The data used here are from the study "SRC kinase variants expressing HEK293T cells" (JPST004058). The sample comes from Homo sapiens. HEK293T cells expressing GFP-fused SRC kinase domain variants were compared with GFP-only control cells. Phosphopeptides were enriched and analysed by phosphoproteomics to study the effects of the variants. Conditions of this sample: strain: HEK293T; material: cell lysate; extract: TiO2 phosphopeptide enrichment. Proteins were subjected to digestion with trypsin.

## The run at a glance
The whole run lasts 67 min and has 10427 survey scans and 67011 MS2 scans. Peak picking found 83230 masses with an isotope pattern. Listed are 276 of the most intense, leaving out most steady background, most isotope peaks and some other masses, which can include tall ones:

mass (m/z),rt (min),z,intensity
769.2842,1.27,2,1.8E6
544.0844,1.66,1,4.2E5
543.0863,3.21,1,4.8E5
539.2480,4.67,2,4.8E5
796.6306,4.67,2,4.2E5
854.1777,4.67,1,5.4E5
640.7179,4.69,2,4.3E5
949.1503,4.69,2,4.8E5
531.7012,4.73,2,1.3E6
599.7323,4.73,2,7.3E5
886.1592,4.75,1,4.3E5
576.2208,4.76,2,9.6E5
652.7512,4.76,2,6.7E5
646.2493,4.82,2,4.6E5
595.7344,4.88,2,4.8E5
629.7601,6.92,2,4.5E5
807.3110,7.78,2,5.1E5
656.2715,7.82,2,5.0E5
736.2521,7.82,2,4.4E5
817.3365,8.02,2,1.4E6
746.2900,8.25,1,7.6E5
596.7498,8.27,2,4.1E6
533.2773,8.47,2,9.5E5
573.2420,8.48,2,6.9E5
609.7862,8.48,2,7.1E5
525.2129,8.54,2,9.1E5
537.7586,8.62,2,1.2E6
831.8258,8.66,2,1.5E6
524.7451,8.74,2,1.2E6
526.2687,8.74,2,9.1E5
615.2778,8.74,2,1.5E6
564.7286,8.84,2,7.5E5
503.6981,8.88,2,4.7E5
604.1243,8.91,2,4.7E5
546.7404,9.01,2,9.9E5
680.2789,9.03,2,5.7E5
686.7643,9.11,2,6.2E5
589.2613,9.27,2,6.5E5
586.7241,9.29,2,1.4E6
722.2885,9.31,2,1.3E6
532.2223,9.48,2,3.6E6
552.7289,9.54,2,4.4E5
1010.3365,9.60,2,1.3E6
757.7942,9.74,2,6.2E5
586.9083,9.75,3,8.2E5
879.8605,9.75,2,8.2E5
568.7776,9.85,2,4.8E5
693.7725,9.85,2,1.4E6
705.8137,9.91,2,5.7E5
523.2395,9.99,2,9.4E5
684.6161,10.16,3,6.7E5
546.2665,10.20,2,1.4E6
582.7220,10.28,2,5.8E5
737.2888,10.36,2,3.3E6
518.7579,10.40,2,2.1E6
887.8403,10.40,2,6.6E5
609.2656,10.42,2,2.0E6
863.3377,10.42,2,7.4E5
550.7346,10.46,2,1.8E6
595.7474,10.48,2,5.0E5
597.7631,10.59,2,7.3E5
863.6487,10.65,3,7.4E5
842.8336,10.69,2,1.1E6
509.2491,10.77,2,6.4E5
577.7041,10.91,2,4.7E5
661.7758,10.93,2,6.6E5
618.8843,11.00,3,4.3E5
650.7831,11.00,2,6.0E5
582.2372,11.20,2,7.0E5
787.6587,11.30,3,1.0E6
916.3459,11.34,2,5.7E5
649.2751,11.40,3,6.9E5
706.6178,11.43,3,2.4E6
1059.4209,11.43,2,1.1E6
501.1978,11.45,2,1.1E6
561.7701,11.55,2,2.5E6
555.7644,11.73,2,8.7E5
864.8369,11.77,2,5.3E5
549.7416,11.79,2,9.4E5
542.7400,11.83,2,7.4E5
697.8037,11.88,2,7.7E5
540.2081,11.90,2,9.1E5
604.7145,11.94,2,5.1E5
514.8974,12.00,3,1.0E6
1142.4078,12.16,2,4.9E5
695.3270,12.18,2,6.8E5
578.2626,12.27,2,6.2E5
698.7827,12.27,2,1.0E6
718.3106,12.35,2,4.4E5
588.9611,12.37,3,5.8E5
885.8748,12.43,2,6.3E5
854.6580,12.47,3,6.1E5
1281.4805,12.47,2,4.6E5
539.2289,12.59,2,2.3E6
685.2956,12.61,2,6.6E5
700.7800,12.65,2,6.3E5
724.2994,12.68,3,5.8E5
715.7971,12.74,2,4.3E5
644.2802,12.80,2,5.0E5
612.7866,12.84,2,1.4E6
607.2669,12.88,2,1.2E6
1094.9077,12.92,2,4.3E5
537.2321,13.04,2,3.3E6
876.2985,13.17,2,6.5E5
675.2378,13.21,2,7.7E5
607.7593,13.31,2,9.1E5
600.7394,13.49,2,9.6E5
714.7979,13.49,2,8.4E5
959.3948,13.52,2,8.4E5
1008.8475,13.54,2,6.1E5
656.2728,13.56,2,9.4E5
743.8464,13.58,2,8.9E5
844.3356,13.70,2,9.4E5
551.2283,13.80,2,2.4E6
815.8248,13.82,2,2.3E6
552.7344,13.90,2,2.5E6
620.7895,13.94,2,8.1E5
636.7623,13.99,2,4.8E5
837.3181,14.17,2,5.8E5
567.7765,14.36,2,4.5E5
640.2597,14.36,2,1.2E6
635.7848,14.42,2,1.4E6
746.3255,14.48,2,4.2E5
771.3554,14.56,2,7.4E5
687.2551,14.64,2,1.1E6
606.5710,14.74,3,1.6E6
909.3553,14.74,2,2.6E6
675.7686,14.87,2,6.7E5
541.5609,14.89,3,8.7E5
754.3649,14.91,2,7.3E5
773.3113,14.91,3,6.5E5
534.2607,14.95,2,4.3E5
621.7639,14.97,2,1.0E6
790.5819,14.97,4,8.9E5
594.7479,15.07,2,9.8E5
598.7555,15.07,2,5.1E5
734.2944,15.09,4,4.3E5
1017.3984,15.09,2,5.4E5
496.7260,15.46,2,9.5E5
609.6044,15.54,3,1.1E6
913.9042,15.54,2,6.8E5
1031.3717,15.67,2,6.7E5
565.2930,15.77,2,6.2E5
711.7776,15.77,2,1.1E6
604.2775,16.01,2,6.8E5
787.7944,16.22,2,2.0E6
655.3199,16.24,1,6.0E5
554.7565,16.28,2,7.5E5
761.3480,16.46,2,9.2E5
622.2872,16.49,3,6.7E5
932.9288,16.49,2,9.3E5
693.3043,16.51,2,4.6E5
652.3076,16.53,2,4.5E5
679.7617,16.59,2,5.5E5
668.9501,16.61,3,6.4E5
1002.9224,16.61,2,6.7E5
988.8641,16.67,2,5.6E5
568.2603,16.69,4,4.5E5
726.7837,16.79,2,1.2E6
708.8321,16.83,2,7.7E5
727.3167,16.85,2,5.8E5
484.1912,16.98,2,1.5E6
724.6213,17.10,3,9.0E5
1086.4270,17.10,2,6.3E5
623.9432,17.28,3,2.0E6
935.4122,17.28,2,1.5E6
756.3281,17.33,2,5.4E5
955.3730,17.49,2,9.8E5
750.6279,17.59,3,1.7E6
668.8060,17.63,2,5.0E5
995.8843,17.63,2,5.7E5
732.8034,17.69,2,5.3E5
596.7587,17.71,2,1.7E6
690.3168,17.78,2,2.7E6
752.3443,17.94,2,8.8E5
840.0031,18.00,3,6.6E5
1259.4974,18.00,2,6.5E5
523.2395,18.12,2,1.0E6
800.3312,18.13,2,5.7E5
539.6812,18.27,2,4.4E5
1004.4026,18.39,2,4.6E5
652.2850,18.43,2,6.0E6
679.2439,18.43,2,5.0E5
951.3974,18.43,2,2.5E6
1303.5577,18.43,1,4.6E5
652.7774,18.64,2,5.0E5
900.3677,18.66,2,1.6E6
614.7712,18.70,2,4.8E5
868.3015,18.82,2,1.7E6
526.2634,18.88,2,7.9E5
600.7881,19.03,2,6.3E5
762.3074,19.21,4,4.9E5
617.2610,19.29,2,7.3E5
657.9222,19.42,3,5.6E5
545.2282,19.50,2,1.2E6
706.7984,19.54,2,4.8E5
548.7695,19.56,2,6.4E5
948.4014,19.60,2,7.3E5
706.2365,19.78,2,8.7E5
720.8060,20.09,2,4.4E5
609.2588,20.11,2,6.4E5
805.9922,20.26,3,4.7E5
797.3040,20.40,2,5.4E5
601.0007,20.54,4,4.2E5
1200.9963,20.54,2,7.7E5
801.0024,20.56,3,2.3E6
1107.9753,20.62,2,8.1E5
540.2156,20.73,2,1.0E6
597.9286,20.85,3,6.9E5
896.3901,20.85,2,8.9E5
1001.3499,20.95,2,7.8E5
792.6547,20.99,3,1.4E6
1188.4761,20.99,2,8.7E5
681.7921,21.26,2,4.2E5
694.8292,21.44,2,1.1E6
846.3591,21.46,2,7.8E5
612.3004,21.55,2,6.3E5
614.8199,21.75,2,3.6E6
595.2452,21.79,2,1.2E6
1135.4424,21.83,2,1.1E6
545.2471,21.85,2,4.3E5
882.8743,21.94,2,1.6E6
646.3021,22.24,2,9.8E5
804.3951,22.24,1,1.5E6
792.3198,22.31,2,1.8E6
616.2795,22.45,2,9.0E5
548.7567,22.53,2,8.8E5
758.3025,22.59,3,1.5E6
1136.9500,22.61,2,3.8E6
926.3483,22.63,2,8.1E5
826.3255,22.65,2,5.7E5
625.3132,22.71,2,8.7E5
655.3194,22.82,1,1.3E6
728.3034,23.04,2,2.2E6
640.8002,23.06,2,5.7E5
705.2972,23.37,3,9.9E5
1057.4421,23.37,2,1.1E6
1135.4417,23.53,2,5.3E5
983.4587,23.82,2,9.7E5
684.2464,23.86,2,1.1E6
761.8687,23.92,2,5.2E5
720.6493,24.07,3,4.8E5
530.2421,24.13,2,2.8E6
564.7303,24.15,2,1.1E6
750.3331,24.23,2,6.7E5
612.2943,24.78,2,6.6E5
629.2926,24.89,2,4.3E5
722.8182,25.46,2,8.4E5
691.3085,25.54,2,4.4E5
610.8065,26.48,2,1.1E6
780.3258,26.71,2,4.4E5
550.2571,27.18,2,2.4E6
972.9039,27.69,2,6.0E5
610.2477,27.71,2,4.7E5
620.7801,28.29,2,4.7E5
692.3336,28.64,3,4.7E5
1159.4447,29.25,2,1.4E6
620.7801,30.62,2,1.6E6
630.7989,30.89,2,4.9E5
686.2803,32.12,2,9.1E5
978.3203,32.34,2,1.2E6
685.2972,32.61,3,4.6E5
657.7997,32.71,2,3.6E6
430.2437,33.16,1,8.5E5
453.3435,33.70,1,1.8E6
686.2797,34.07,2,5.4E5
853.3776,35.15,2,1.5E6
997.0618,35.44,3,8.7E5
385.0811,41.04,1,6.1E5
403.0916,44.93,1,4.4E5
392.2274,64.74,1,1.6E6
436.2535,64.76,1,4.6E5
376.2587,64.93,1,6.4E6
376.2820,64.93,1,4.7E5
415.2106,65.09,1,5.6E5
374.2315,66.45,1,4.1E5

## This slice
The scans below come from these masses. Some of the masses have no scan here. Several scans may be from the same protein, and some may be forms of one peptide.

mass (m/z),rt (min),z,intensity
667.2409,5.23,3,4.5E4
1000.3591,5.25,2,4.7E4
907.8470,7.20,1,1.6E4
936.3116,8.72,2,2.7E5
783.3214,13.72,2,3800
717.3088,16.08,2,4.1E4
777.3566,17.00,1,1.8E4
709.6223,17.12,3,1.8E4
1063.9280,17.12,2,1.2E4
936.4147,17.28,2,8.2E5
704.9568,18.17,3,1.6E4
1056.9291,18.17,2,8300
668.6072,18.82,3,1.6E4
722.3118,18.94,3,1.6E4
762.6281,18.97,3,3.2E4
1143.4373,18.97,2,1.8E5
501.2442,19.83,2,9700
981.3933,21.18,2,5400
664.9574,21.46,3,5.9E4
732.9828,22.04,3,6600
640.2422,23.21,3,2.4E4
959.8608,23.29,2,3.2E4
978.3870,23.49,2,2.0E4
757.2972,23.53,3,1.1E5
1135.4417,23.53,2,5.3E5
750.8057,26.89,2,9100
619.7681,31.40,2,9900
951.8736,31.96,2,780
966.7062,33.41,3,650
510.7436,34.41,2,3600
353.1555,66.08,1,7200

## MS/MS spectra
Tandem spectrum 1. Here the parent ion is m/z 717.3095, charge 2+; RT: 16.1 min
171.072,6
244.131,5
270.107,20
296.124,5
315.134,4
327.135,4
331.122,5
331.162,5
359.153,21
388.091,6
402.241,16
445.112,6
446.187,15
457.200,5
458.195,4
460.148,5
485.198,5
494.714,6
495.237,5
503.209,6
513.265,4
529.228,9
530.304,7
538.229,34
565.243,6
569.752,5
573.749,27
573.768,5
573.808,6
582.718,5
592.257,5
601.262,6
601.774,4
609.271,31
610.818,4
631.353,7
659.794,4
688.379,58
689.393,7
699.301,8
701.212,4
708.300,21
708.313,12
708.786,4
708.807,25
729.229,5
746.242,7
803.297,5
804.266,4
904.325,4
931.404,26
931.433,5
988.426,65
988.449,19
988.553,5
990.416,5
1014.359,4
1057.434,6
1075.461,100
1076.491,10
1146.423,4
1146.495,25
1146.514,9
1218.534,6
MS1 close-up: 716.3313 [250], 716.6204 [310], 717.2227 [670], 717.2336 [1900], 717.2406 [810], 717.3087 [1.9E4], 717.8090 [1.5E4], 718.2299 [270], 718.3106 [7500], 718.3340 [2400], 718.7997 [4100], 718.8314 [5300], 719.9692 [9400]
Fragment matches:
m/z 244.131: TAA internal
m/z 270.107: b3-18
m/z 331.162: a4
m/z 359.153: b4
m/z 388.091: SGY[+79.9663] internal
m/z 402.241: y3
m/z 445.112: SGY[+79.9663]G internal
m/z 446.187: b5
m/z 457.200: y7-18(2+)
m/z 485.198: b6-18
m/z 494.714: y8(2+)
m/z 503.209: b6
m/z 529.228: y9-18(2+)
m/z 530.304: y4
m/z 538.229: y9(2+)
m/z 565.243: y10-17(2+)
m/z 573.749: y10(2+)
m/z 609.271: y11(2+)
m/z 631.353: y5
m/z 659.794: y12(2+)
m/z 688.379: y6
m/z 708.300: precursor-18(2+)
m/z 708.786: precursor-17(2+)
m/z 708.807: precursor-18(2+) iso1
m/z 746.242: b7
m/z 904.325: b9
m/z 931.404: y7
m/z 988.426: y8
m/z 1014.359: b10-18
m/z 1057.434: y9-18
m/z 1075.461: y9
m/z 1146.423: b11
m/z 1146.495: y10
Sequences that fit:
  DTAASGY[+79.9663]GTQNIR (almost certain)
Source protein: Nitric oxide synthase-interacting protein (NOSIP, Q9Y314)

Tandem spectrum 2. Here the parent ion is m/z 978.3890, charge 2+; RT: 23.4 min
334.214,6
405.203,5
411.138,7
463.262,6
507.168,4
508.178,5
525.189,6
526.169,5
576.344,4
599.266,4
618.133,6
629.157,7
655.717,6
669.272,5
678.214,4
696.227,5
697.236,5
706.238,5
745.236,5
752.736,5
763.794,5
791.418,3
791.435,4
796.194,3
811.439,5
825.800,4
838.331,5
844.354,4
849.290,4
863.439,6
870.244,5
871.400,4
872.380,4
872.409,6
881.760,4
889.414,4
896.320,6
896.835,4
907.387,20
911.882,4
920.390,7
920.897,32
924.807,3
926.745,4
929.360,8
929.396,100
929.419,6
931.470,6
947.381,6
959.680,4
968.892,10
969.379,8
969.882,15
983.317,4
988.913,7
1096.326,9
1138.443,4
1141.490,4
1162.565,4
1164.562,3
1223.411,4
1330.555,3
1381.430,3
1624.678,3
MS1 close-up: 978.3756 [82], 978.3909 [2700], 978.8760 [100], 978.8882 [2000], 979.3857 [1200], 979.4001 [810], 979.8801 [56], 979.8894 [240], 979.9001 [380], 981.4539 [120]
Fragment matches:
m/z 411.138: b3
m/z 526.169: b4
m/z 791.418: y7
m/z 896.320: b16-18(2+)
m/z 929.396: precursor-98(2+)
m/z 969.379: precursor-18(2+)
m/z 969.882: precursor-17(2+)
m/z 1162.565: y11
m/z 1381.430: b12
Sequences that fit:
  RS[+79.9663]SDTS[+79.9663]GNEASEIESVK (less likely)
  RSS[+79.9663]DTS[+79.9663]GNEASEIESVK (less likely)
  RS[+79.9663]SDT[+79.9663]SGNEASEIESVK (less likely)
  RSS[+79.9663]DT[+79.9663]SGNEASEIESVK (less likely)
Source protein: Centromere protein U (CENPU, Q71F23)

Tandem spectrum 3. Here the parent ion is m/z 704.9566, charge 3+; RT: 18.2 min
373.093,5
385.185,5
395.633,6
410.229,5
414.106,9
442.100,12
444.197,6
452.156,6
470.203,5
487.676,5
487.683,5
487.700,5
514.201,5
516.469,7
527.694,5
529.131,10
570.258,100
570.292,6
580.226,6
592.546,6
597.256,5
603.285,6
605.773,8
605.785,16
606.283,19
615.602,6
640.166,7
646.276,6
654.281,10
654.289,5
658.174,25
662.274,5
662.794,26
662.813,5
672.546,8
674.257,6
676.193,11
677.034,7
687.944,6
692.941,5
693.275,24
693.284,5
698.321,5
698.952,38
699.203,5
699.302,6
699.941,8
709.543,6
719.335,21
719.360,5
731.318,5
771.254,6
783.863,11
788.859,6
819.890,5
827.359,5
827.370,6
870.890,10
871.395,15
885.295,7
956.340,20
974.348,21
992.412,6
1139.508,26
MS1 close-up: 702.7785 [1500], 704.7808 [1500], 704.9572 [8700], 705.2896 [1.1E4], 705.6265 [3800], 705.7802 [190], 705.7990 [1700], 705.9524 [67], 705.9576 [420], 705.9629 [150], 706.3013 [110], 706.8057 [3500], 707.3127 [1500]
Fragment matches:
m/z 442.100: b3-18
m/z 529.131: b4-18
m/z 570.258: y10(2+)
m/z 597.256: y11-17(2+)
m/z 605.773: y11(2+)
m/z 654.281: y12-17(2+)
m/z 658.174: b5-18
m/z 662.794: y12(2+)
m/z 676.193: b5
m/z 698.321: y6
m/z 698.952: precursor-18(3+)
m/z 719.335: y13(2+)
m/z 771.254: b6-18
m/z 783.863: y14(2+)
m/z 827.359: y7
m/z 827.370: y15(2+)
m/z 870.890: y16(2+)
m/z 871.395: y16(2+) iso1
m/z 885.295: b7-18
m/z 956.340: b8-18
m/z 974.348: b8
m/z 992.412: y17(2+)
m/z 1139.508: y10
Sequences that fit:
  EY[+79.9663]SSELNAPSQESDSHPR (almost certain)
Source protein: RNA-binding protein 25 (RBM25, P49756)

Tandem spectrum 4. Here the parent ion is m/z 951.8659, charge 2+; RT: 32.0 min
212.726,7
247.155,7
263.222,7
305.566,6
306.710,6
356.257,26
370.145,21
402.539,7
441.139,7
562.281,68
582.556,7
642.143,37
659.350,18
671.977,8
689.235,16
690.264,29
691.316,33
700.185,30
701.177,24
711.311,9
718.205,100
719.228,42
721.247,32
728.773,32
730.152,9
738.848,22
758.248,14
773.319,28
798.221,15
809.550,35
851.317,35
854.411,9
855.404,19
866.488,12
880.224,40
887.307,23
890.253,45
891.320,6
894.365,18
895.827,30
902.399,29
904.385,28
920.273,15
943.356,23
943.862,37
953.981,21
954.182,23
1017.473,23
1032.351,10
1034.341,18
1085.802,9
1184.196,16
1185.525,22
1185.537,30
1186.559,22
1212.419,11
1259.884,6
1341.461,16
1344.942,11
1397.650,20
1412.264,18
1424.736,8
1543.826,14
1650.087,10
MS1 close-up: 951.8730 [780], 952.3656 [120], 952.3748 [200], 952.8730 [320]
Fragment matches:
m/z 562.281: y4
m/z 691.316: y5
m/z 700.185: b6-18
m/z 701.177: b6-17
m/z 718.205: b6
m/z 798.221: b7-17
m/z 943.356: precursor-17(2+)
m/z 943.862: precursor-17(2+) iso1
m/z 1185.537: y9
m/z 1212.419: b10
m/z 1341.461: b11
Sequences that fit:
  SSDANY[+79.9663]PAYYESWNR (about even)
Source protein: Histone-lysine N-methyltransferase SETD1A (SETD1A, O15047), if the peptide is right

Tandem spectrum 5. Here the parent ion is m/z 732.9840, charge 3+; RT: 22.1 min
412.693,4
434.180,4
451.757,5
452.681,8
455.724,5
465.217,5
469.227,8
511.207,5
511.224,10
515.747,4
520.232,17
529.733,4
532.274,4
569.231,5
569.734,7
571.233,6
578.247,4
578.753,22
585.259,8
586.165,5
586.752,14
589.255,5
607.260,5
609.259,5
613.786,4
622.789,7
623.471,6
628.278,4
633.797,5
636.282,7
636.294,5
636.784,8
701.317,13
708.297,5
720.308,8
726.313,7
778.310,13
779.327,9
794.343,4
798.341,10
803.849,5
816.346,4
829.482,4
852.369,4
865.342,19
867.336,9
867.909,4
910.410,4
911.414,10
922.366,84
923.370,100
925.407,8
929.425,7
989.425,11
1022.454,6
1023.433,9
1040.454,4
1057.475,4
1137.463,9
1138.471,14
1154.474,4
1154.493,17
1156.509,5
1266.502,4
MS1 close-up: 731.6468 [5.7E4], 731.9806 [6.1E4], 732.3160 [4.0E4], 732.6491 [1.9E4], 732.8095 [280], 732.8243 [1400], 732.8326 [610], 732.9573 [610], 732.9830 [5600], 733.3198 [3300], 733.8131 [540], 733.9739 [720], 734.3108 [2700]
Fragment matches: nothing assigned
Sequences that fit: none found

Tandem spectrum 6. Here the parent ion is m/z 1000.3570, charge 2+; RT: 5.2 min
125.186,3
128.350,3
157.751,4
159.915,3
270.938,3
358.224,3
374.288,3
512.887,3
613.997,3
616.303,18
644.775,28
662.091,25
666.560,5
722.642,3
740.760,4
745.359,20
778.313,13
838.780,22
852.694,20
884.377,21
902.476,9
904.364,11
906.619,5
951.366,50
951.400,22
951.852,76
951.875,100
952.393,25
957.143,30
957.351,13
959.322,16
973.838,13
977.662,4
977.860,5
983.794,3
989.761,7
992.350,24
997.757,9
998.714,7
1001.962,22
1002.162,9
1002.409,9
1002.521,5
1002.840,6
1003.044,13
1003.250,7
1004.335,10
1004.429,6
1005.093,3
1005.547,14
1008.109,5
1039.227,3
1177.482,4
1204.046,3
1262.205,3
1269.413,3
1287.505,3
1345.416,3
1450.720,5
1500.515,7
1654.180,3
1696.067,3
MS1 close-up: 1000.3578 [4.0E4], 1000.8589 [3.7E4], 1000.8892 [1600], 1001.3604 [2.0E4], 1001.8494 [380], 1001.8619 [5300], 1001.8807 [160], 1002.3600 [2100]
Fragment matches:
m/z 616.303: b5
m/z 745.359: b6
m/z 778.313: y6
m/z 951.366: precursor-98(2+)
m/z 951.875: precursor-98(2+) iso1
m/z 959.322: y7
Sequences that fit:
  KRSEDES[+79.9663]ET[+79.9663]EDEEEK (highly likely)
Source protein: DNA replication licensing factor MCM3 (MCM3, P25205)

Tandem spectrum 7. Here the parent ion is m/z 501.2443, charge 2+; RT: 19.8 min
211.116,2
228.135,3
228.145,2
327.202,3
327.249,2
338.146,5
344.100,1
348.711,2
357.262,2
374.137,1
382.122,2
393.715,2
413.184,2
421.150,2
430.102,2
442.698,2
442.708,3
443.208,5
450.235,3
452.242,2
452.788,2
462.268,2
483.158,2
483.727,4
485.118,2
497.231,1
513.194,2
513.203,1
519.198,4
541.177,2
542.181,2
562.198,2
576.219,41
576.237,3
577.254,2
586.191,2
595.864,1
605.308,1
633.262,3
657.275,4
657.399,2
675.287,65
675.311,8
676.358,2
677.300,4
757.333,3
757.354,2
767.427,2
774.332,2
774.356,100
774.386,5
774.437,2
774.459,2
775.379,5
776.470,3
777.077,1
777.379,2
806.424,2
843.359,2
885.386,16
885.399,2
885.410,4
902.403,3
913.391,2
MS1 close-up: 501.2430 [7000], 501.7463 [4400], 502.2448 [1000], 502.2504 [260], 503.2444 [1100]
Fragment matches:
m/z 228.135: b2
m/z 327.202: b3
m/z 338.146: y5(2+)
m/z 442.708: y7-18(2+)
m/z 519.198: y3
m/z 576.219: y4
m/z 657.275: y5-18
m/z 675.287: y5
m/z 757.333: y6-17
m/z 774.356: y6
m/z 885.386: y7-17
Sequences that fit:
  VQVVGTY[+79.9663]R (almost certain)
Source protein: DNA replication licensing factor MCM3 (MCM3, P25205)

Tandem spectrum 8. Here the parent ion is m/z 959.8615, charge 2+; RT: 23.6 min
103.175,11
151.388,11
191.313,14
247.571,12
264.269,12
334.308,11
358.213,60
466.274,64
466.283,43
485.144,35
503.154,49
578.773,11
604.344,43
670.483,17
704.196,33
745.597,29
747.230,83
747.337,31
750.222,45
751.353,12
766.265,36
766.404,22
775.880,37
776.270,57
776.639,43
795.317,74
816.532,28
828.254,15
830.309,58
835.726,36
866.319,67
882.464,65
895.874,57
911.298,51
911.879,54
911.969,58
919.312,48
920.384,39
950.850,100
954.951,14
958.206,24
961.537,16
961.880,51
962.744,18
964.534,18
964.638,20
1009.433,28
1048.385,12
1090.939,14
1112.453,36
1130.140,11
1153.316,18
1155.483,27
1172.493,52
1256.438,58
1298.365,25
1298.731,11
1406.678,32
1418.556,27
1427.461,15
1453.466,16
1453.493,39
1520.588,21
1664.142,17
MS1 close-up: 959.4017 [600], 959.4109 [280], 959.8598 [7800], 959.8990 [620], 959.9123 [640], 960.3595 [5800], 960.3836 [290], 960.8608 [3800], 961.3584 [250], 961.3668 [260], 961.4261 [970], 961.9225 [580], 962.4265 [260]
Fragment matches:
m/z 466.274: y4
m/z 485.144: b4-18
m/z 503.154: b4
m/z 747.230: b6
m/z 766.404: y6
m/z 830.309: y11(2+)
m/z 950.850: precursor-18(2+)
m/z 1009.433: y7
m/z 1153.316: b8
m/z 1155.483: y8-17
m/z 1172.493: y8
m/z 1298.365: b9-18
m/z 1453.466: b10
Sequences that fit:
  STAY[+79.9663]EDYY[+79.9663]YHPPPR (highly likely)
Source protein: Heterogeneous nuclear ribonucleoprotein R (HNRNPR, O43390)

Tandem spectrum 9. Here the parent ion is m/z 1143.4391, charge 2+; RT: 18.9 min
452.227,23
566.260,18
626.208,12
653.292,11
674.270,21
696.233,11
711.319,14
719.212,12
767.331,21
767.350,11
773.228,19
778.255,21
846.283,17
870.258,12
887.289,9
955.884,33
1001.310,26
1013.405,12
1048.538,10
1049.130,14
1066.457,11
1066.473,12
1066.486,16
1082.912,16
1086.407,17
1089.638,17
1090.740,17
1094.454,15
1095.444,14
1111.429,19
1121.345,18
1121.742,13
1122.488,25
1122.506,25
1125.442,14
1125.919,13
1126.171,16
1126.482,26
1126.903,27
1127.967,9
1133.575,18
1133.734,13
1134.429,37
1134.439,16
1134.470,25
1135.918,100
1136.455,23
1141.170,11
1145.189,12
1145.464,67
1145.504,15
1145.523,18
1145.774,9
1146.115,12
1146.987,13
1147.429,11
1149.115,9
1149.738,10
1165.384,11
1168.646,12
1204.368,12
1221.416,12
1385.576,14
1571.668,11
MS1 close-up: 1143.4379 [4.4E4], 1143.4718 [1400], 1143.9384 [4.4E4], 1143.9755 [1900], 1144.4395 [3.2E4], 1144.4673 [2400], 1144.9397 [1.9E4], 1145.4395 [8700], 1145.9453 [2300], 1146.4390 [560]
Fragment matches:
m/z 452.227: y4
m/z 566.260: y6
m/z 653.292: y7
m/z 767.350: y9
m/z 773.228: b7
m/z 870.258: b9-17
m/z 887.289: b9
m/z 955.884: y21(2+)
m/z 1001.310: b10
m/z 1086.407: y24(2+)
m/z 1094.454: precursor-98(2+)
m/z 1111.429: precursor-64(2+)
m/z 1122.488: y14
m/z 1134.429: precursor-18(2+)
m/z 1204.368: b12-17
m/z 1221.416: b12
Sequences that fit:
  NM[+15.9949]GGPY[+79.9663]GGGNYGPGGSGGSGGYGGR (highly likely)
Source protein: Heterogeneous nuclear ribonucleoproteins A2/B1 (HNRNPA2B1, P22626)

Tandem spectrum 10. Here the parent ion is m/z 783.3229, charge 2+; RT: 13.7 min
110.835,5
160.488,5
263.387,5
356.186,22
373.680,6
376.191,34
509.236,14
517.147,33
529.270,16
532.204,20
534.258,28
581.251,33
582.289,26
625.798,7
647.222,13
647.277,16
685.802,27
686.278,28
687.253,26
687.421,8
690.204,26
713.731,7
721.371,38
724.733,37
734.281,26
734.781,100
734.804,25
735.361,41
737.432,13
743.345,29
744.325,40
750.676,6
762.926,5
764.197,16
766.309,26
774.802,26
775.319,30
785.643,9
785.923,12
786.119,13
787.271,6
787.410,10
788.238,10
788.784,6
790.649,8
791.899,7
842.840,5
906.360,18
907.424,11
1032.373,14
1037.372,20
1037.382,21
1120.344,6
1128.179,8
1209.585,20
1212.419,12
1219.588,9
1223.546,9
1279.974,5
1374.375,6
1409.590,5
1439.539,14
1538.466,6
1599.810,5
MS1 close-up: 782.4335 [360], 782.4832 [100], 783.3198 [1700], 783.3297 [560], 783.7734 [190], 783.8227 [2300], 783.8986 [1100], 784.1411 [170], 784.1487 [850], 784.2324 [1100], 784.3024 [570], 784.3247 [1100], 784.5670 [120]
Fragment matches:
m/z 376.191: y3
m/z 529.270: b5
m/z 534.258: y5
m/z 687.253: b12-18(2+)
m/z 774.802: precursor-17(2+)
m/z 1032.373: b8
m/z 1037.372: y8
Sequences that fit:
  KVEGDMY[+79.9663]ESANSR (highly likely)
Source protein: CREB-binding protein (CREBBP, Q92793)

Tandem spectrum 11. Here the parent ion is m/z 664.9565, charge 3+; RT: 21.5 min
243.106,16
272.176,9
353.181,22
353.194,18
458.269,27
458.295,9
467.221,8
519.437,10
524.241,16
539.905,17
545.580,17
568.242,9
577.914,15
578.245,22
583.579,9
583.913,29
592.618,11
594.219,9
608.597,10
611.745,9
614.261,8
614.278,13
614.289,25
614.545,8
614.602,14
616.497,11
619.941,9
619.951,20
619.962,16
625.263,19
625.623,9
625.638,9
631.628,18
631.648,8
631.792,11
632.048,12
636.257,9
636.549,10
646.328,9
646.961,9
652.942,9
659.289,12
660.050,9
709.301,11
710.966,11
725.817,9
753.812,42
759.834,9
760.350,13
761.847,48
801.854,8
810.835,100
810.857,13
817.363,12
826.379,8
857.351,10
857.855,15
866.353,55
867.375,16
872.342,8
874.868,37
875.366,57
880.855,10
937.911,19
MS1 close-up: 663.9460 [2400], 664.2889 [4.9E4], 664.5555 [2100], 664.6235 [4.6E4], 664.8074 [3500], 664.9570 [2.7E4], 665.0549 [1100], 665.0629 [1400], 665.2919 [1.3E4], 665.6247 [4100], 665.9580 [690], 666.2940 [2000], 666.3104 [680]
Fragment matches: nothing assigned
Sequences that fit: no peptide assigned

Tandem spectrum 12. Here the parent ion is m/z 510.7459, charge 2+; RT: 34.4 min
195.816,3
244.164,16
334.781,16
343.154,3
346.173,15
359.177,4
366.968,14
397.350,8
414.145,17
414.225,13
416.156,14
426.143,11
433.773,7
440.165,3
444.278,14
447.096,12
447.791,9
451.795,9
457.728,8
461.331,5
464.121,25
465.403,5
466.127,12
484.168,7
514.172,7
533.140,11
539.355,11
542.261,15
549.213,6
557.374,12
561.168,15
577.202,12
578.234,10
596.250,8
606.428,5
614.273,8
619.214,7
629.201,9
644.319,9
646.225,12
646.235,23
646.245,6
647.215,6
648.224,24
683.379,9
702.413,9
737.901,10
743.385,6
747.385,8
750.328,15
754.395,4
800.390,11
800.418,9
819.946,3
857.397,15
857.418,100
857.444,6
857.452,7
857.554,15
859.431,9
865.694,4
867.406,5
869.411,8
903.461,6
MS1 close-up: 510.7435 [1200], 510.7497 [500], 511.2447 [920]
Fragment matches:
m/z 244.164: y2
m/z 444.278: y4
m/z 464.121: b3
m/z 539.355: y5-18
m/z 577.202: b4
m/z 646.225: b5-18
m/z 800.390: y6
m/z 857.418: y7
Sequences that fit:
  YGY[+79.9663]LSLPK (almost certain)
Source protein: Alpha-catulin (CTNNAL1, Q9UBT7)

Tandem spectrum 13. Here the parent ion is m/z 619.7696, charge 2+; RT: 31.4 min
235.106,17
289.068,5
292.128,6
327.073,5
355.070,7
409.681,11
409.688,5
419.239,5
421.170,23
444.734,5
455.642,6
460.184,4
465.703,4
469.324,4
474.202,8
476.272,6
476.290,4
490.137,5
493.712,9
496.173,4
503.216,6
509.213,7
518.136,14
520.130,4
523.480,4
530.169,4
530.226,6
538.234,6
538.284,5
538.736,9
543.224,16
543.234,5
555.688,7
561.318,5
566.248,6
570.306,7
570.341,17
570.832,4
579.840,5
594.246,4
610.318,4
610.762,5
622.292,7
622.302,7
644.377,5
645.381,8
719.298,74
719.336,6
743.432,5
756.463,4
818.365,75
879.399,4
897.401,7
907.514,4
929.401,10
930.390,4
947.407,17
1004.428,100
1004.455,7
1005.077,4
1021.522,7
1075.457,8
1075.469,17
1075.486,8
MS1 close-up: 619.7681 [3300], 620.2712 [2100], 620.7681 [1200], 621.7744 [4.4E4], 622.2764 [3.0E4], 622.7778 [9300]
Fragment matches:
m/z 235.106: b2
m/z 292.128: b3
m/z 409.688: y6(2+)
m/z 419.239: y3
m/z 421.170: b4
m/z 474.202: y7(2+)
m/z 476.272: y4
m/z 493.712: y8-18(2+)
m/z 538.234: y9(2+)
m/z 610.762: precursor-18(2+)
m/z 719.298: y5
m/z 818.365: y6
m/z 929.401: y7-18
m/z 930.390: y7-17
m/z 947.407: y7
m/z 1004.428: y8
m/z 1075.469: y9
Sequences that fit:
  YAGEVY[+79.9663]GMIR (almost certain)
Source protein: Phosphatidylinositol 4-kinase alpha (PI4KA, P42356)

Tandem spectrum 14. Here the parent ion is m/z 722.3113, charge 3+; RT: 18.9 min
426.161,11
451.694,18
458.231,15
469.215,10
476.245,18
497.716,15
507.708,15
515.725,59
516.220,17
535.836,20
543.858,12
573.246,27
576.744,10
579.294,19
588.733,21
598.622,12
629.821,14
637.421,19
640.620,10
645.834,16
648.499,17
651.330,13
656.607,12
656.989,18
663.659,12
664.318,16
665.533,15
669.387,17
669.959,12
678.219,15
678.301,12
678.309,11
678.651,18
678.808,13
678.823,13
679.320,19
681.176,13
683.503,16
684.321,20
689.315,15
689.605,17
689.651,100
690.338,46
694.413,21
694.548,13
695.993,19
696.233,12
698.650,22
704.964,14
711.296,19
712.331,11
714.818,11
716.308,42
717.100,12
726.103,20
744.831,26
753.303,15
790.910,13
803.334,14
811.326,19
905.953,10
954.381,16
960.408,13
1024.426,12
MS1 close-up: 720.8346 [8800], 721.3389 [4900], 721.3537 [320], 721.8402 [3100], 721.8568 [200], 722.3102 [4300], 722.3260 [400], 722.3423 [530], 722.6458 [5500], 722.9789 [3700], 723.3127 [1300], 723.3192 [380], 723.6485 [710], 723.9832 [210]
Fragment matches:
m/z 451.694: y7(2+)
m/z 515.725: y8(2+)
m/z 573.246: y9(2+)
m/z 579.294: y5
m/z 678.309: y11(2+)
m/z 678.808: y11(2+) iso1
m/z 689.651: precursor-98(3+)
m/z 712.331: b8-98
m/z 716.308: precursor-18(3+)
m/z 744.831: b14-98(2+)
m/z 753.303: y12-17(2+)
m/z 960.408: y16(2+)
Sequences that fit:
  ASSSGPRS[+79.9663]PLDQRS[+79.9663]PYGSR (about even)
  ASSSGPRS[+79.9663]PLDQRSPY[+79.9663]GSR (less likely)
  ASSS[+79.9663]GPRSPLDQRS[+79.9663]PYGSR (less likely)
Source protein: Chromodomain-helicase-DNA-binding protein 1 (CHD1, O14646), if the peptide is right

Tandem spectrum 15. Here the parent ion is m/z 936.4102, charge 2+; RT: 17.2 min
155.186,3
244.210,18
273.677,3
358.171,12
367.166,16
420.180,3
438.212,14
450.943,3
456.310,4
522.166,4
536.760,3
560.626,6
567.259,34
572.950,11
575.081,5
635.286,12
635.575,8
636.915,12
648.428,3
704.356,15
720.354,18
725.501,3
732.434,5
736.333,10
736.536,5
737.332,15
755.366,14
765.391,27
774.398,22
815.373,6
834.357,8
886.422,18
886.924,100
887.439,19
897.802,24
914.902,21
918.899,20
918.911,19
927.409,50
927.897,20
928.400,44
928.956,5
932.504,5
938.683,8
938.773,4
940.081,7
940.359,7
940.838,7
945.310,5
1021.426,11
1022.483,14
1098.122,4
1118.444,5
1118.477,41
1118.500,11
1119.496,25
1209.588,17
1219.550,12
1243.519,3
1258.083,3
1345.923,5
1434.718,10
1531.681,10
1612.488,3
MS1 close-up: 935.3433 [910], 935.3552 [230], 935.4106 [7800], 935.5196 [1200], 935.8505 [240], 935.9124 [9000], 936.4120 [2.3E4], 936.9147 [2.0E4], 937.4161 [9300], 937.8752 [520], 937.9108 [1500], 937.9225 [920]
Fragment matches:
m/z 358.171: ASAQ internal
m/z 367.166: b4
m/z 420.180: b5-18
m/z 635.286: b7-18
m/z 704.356: y14-98(2+)
m/z 736.333: b8-18
m/z 834.357: b9-17
m/z 887.439: precursor-98(2+)
m/z 927.409: precursor-18(2+)
m/z 927.897: precursor-17(2+)
m/z 1021.426: y9
m/z 1118.477: y10
m/z 1219.550: y11
Sequences that fit:
  [-17.0265]-QPASAQSTPSTTPHSS[+79.9663]PK (less likely)
  [-17.0265]-QPASAQSTPSTTPHS[+79.9663]SPK (less likely)
  [-17.0265]-QPASAQSTPSTT[+79.9663]PHSSPK (less likely)
Source protein: Putative monooxygenase p33MONOX (KIAA1191, Q96A73), if the peptide is right

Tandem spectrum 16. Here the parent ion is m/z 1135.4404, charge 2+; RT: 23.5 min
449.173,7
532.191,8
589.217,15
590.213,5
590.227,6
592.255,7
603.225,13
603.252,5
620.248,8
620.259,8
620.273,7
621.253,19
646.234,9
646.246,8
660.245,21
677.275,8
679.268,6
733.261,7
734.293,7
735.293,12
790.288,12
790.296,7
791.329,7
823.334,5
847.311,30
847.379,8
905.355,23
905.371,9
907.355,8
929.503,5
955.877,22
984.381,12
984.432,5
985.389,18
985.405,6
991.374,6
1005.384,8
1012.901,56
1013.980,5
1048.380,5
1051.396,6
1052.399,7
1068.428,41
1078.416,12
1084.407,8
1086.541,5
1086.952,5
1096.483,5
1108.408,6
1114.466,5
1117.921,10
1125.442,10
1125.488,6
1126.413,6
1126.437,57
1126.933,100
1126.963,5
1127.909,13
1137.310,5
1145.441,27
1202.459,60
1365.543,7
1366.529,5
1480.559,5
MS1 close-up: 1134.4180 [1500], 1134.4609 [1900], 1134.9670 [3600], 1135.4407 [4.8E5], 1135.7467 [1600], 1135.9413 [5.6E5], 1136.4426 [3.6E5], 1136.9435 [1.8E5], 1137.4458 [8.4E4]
Fragment matches:
m/z 532.191: y4
m/z 589.217: y5
m/z 592.255: a6
m/z 603.225: b6-17
m/z 620.248: b6
m/z 646.234: y6
m/z 660.245: b7-17
m/z 677.275: b7
m/z 733.261: y7
m/z 734.293: b8
m/z 790.288: y8
m/z 791.329: b9
m/z 847.311: y9
m/z 905.355: b10
m/z 907.355: y20(2+)
m/z 955.877: y21(2+)
m/z 984.381: y22(2+)
m/z 991.374: y11
m/z 1012.901: y23(2+)
m/z 1048.380: y12
m/z 1051.396: b11-17
m/z 1068.428: b11
m/z 1078.416: y24(2+)
m/z 1108.408: b12-17
m/z 1125.442: b12
m/z 1126.437: precursor-18(2+)
m/z 1126.933: precursor-17(2+)
m/z 1145.441: y13
m/z 1202.459: y14
m/z 1365.543: y15
Sequences that fit:
  NMGGPYGGGNYGPGGSGGSGGY[+79.9663]GGR (almost certain)
Source protein: Heterogeneous nuclear ribonucleoproteins A2/B1 (HNRNPA2B1, P22626)

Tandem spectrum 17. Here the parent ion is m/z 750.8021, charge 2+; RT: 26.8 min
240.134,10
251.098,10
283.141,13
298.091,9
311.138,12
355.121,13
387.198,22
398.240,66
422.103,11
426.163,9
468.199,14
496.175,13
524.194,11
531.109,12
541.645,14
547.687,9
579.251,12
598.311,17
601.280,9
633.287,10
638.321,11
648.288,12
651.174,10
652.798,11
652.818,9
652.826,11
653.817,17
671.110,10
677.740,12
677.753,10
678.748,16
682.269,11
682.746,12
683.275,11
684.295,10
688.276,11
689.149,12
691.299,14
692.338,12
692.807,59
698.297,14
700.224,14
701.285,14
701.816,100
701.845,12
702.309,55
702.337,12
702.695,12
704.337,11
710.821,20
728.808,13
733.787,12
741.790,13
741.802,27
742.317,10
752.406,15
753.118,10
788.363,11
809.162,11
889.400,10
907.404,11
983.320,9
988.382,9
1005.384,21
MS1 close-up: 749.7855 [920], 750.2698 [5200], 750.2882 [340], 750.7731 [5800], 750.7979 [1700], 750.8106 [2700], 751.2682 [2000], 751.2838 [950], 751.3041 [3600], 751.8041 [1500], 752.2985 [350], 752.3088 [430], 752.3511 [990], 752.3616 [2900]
Fragment matches:
m/z 298.091: b2
m/z 355.121: b3
m/z 398.240: y4
m/z 468.199: b4
m/z 579.251: y5
m/z 633.287: y12-98(2+)
m/z 648.288: y6-18
m/z 677.753: b12(2+)
m/z 682.269: y12(2+)
m/z 701.816: precursor-98(2+)
m/z 741.802: precursor-18(2+)
m/z 1005.384: b9-98
Sequences that fit:
  HC[+57.0215]GLS[+79.9663]LSST[+79.9663]PPGK (about even)
  HC[+57.0215]GLSLS[+79.9663]ST[+79.9663]PPGK (less likely)
  HC[+57.0215]GLSLSS[+79.9663]T[+79.9663]PPGK (less likely)
  HC[+57.0215]GLS[+79.9663]LS[+79.9663]STPPGK (less likely)
Source protein: Centromere protein U (CENPU, Q71F23)

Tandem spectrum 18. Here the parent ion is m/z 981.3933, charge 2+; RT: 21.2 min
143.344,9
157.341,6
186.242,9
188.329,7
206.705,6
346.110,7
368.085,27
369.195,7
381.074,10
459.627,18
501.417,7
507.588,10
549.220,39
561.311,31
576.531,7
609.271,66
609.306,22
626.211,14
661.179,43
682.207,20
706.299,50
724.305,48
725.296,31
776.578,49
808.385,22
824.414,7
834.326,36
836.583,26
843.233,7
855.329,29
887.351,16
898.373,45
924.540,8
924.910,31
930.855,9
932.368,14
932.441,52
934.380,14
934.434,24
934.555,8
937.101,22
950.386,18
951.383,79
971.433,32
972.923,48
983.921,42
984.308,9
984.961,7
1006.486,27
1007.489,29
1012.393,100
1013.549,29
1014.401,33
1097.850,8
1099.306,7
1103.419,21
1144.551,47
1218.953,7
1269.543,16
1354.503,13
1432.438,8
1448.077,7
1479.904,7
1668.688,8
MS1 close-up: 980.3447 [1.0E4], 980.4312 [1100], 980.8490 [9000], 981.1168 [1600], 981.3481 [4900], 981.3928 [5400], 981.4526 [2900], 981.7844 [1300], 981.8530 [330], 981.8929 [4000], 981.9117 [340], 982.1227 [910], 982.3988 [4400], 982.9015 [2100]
Fragment matches:
m/z 609.271: y5
m/z 724.305: y6
m/z 932.368: y8-18
m/z 950.386: y8
m/z 1012.393: b9
Sequences that fit:
  KNSTDLDS[+79.9663]APEDPTS[+79.9663]PK (less likely)
  KNST[+79.9663]DLDSAPEDPTS[+79.9663]PK (less likely)
  KNS[+79.9663]TDLDSAPEDPTS[+79.9663]PK (less likely)
Source protein: Protein capicua homolog (CIC, Q96RK0), if the peptide is right

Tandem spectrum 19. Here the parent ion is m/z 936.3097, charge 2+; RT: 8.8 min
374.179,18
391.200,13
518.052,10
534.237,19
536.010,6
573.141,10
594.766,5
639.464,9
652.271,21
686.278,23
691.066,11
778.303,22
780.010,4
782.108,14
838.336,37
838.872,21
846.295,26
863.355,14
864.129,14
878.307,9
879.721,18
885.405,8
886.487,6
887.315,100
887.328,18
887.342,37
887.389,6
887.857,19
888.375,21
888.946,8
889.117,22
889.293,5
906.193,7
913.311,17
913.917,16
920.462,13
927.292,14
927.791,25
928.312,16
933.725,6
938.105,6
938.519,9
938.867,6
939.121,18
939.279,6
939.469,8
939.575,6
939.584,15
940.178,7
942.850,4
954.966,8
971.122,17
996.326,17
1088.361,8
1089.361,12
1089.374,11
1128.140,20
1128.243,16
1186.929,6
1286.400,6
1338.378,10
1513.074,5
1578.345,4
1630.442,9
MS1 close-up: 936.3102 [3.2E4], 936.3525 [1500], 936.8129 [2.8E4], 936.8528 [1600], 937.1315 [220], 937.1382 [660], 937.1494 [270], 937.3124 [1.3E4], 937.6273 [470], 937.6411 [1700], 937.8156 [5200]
Fragment matches:
m/z 534.237: y4
m/z 686.278: b6-98
m/z 778.303: y6
m/z 887.315: precursor-98(2+)
m/z 913.311: b7
m/z 927.292: precursor-18(2+)
m/z 927.791: precursor-17(2+)
m/z 996.326: b8-98
m/z 1088.361: y8
m/z 1286.400: y10-98
m/z 1338.378: b10
Sequences that fit:
  RSEDES[+79.9663]ET[+79.9663]EDEEEK (more likely than not)
  RS[+79.9663]EDESET[+79.9663]EDEEEK (less likely)
Source protein: DNA replication licensing factor MCM3 (MCM3, P25205)

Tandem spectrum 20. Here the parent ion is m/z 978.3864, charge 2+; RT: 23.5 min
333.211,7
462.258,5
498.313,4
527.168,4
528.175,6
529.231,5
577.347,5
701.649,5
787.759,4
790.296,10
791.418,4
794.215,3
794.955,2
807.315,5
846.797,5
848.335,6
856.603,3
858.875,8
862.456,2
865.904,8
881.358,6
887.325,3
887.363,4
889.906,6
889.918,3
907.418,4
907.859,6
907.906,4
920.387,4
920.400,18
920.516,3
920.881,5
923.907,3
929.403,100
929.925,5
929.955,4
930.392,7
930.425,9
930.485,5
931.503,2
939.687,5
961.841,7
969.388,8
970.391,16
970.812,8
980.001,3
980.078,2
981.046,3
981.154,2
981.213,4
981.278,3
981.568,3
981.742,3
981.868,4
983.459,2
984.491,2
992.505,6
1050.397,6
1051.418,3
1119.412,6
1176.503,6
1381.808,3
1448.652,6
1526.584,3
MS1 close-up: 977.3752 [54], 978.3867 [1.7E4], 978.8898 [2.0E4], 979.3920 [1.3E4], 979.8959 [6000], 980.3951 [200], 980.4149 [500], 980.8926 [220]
Fragment matches:
m/z 333.211: y3
m/z 462.258: y4
m/z 791.418: y7
m/z 794.215: b6
m/z 846.797: b15-18(2+)
m/z 862.456: y8
m/z 929.403: precursor-98(2+)
m/z 969.388: precursor-18(2+)
Sequences that fit:
  RSS[+79.9663]DTS[+79.9663]GNEASEIESVK (less likely)
  RS[+79.9663]SDTS[+79.9663]GNEASEIESVK (less likely)
  RSSDT[+79.9663]S[+79.9663]GNEASEIESVK (less likely)
Source protein: Centromere protein U (CENPU, Q71F23), if the peptide is right

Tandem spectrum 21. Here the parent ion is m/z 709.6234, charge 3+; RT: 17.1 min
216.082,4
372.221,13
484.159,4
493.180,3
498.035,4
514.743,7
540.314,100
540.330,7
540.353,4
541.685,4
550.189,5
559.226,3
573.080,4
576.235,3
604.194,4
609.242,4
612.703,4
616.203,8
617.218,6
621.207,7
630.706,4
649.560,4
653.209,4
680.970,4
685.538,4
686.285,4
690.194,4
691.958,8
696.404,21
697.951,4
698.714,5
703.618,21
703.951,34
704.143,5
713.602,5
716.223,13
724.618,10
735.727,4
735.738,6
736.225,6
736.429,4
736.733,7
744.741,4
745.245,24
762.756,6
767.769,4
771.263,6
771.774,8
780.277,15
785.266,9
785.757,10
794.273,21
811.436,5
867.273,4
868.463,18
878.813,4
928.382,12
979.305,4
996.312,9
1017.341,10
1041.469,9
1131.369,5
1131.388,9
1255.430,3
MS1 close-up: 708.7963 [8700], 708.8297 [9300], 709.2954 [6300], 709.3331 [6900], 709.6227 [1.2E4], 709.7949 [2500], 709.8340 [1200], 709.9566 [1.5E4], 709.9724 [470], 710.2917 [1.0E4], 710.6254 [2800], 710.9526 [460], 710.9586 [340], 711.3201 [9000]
Fragment matches:
m/z 372.221: y3
m/z 514.743: y10(2+)
m/z 540.314: y5
m/z 541.685: b9-17(2+)
m/z 550.189: b9(2+)
m/z 621.207: b10-18(2+)
m/z 696.404: y7
m/z 703.618: precursor-18(3+)
m/z 703.951: precursor-17(3+)
m/z 716.223: b12(2+)
m/z 735.738: b13-18(2+)
m/z 736.225: b13-17(2+)
m/z 736.733: b13-17(2+) iso1
m/z 744.741: b13(2+)
m/z 785.266: b14-18(2+)
m/z 785.757: b14-17(2+)
m/z 794.273: b14(2+)
m/z 811.436: y8
m/z 868.463: y9
Sequences that fit:
  QGSEHTY[+79.9663]ESC[+57.0215]GDGVPAPQK (highly likely)
Source protein: Ubiquitin carboxyl-terminal hydrolase 36 (USP36, Q9P275)

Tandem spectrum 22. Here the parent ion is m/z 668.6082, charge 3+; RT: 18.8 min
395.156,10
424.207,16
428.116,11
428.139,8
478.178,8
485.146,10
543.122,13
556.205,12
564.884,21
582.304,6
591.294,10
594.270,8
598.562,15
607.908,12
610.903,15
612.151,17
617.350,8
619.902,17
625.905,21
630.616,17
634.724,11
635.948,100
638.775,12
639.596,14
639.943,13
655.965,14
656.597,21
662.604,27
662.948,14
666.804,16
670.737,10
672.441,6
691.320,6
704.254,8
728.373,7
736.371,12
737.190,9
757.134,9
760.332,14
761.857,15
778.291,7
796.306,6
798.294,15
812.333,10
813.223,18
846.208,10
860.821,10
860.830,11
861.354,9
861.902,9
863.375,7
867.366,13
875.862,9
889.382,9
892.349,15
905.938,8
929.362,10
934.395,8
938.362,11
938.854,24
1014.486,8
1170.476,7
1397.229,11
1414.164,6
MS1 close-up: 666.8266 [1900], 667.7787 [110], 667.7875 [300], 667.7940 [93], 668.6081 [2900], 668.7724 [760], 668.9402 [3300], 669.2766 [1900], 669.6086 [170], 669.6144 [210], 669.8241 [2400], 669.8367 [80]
Fragment matches:
m/z 424.207: y7-18(2+)
m/z 428.116: b3
m/z 485.146: b4
m/z 634.724: b10(2+)
m/z 635.948: precursor-98(3+)
m/z 638.775: y10(2+)
m/z 662.604: precursor-18(3+)
m/z 736.371: y6
m/z 760.332: y12(2+)
m/z 796.306: b13(2+)
m/z 860.821: b14(2+)
m/z 929.362: b15(2+)
m/z 1170.476: b10-98
Sequences that fit:
  S[+79.9663]PYGSRS[+79.9663]PFEHSVEHK (about even)
  SPY[+79.9663]GSRS[+79.9663]PFEHSVEHK (less likely)
  S[+79.9663]PY[+79.9663]GSRSPFEHSVEHK (less likely)
  S[+79.9663]PYGS[+79.9663]RSPFEHSVEHK (less likely)
Source protein: Chromodomain-helicase-DNA-binding protein 1 (CHD1, O14646)

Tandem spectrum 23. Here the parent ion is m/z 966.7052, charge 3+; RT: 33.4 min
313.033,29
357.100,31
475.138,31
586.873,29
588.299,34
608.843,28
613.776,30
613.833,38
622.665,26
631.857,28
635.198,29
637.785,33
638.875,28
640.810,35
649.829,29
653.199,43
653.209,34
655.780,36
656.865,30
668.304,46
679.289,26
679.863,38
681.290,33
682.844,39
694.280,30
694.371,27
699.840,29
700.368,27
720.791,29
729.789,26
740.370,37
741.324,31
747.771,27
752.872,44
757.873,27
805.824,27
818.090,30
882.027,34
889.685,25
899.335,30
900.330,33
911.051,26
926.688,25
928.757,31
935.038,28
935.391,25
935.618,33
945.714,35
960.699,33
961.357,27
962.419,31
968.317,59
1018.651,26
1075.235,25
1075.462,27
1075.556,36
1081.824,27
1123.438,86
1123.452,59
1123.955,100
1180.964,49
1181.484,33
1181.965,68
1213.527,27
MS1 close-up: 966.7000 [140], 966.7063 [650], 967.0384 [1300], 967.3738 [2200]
Fragment matches:
m/z 357.100: b4-18
m/z 635.198: b6-18
m/z 653.209: b6
m/z 960.699: precursor-18(3+)
m/z 1123.452: y18(2+)
m/z 1123.955: y18(2+) iso1
m/z 1180.964: y19(2+)
Sequences that fit:
  DGDSYDPY[+79.9663]DFSDTEEEM[+15.9949]PQVHTPK (about even)
  DGDSYDPYDFSDTEEEM[+15.9949]PQVHT[+79.9663]PK (less likely)
Source protein: DNA replication licensing factor MCM3 (MCM3, P25205), if the peptide is right

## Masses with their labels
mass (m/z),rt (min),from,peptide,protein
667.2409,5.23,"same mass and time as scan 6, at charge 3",KRSEDES[+79.9663]ET[+79.9663]EDEEEK,MCM3
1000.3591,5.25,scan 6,KRSEDES[+79.9663]ET[+79.9663]EDEEEK,MCM3
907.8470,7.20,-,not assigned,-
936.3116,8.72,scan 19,RSEDES[+79.9663]ET[+79.9663]EDEEEK (site uncertain),MCM3
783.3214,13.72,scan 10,KVEGDMY[+79.9663]ESANSR,CREBBP
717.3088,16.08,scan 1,DTAASGY[+79.9663]GTQNIR,NOSIP
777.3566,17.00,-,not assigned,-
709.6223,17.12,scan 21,QGSEHTY[+79.9663]ESC[+57.0215]GDGVPAPQK,USP36
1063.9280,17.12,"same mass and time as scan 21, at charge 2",QGSEHTY[+79.9663]ESC[+57.0215]GDGVPAPQK,USP36
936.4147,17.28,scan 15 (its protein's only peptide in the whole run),[-17.0265]-QPASAQSTPSTTPHSS[+79.9663]PK (only a guess),"KIAA1191, if the peptide is right (rests on one peptide)"
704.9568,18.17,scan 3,EY[+79.9663]SSELNAPSQESDSHPR,RBM25
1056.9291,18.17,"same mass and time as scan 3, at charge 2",EY[+79.9663]SSELNAPSQESDSHPR,RBM25
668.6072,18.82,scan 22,S[+79.9663]PYGSRS[+79.9663]PFEHSVEHK (site uncertain),CHD1
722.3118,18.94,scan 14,ASSSGPRS[+79.9663]PLDQRS[+79.9663]PYGSR (uncertain),"CHD1, if the peptide is right"
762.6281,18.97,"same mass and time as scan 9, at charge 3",NM[+15.9949]GGPY[+79.9663]GGGNYGPGGSGGSGGYGGR,HNRNPA2B1
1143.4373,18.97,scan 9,NM[+15.9949]GGPY[+79.9663]GGGNYGPGGSGGSGGYGGR,HNRNPA2B1
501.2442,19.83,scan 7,VQVVGTY[+79.9663]R,MCM3
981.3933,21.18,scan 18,KNSTDLDS[+79.9663]APEDPTS[+79.9663]PK (only a guess),"CIC, if the peptide is right"
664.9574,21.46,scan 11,not assigned,-
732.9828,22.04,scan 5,not assigned,-
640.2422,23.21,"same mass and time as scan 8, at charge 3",STAY[+79.9663]EDYY[+79.9663]YHPPPR,HNRNPR
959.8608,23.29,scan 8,STAY[+79.9663]EDYY[+79.9663]YHPPPR,HNRNPR
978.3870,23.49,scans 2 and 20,RS[+79.9663]SDTS[+79.9663]GNEASEIESVK (site uncertain),CENPU
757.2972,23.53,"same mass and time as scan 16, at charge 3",NMGGPYGGGNYGPGGSGGSGGY[+79.9663]GGR,HNRNPA2B1
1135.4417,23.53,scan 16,NMGGPYGGGNYGPGGSGGSGGY[+79.9663]GGR,HNRNPA2B1
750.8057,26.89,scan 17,HC[+57.0215]GLS[+79.9663]LSST[+79.9663]PPGK (site uncertain),CENPU
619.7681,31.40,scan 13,YAGEVY[+79.9663]GMIR,PI4KA
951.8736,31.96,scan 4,SSDANY[+79.9663]PAYYESWNR (uncertain),"SETD1A, if the peptide is right"
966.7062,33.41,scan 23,DGDSYDPY[+79.9663]DFSDTEEEM[+15.9949]PQVHTPK (uncertain),"MCM3, if the peptide is right"
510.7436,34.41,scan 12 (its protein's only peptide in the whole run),YGY[+79.9663]LSLPK,CTNNAL1 (rests on one peptide)
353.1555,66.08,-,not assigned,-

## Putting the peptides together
- Scans 2 and 17: 2 peptides of Centromere protein U (CENPU, Q71F23). These scans cover residues 90-102 and 106-122 of its 418 residues. Scan 20 may belong here too.
- Scans 6, 7 and 19: 3 peptides of DNA replication licensing factor MCM3 (MCM3, P25205). These scans cover residues 235-242 and 666-680 of its 808 residues. Scan 23 may belong here too.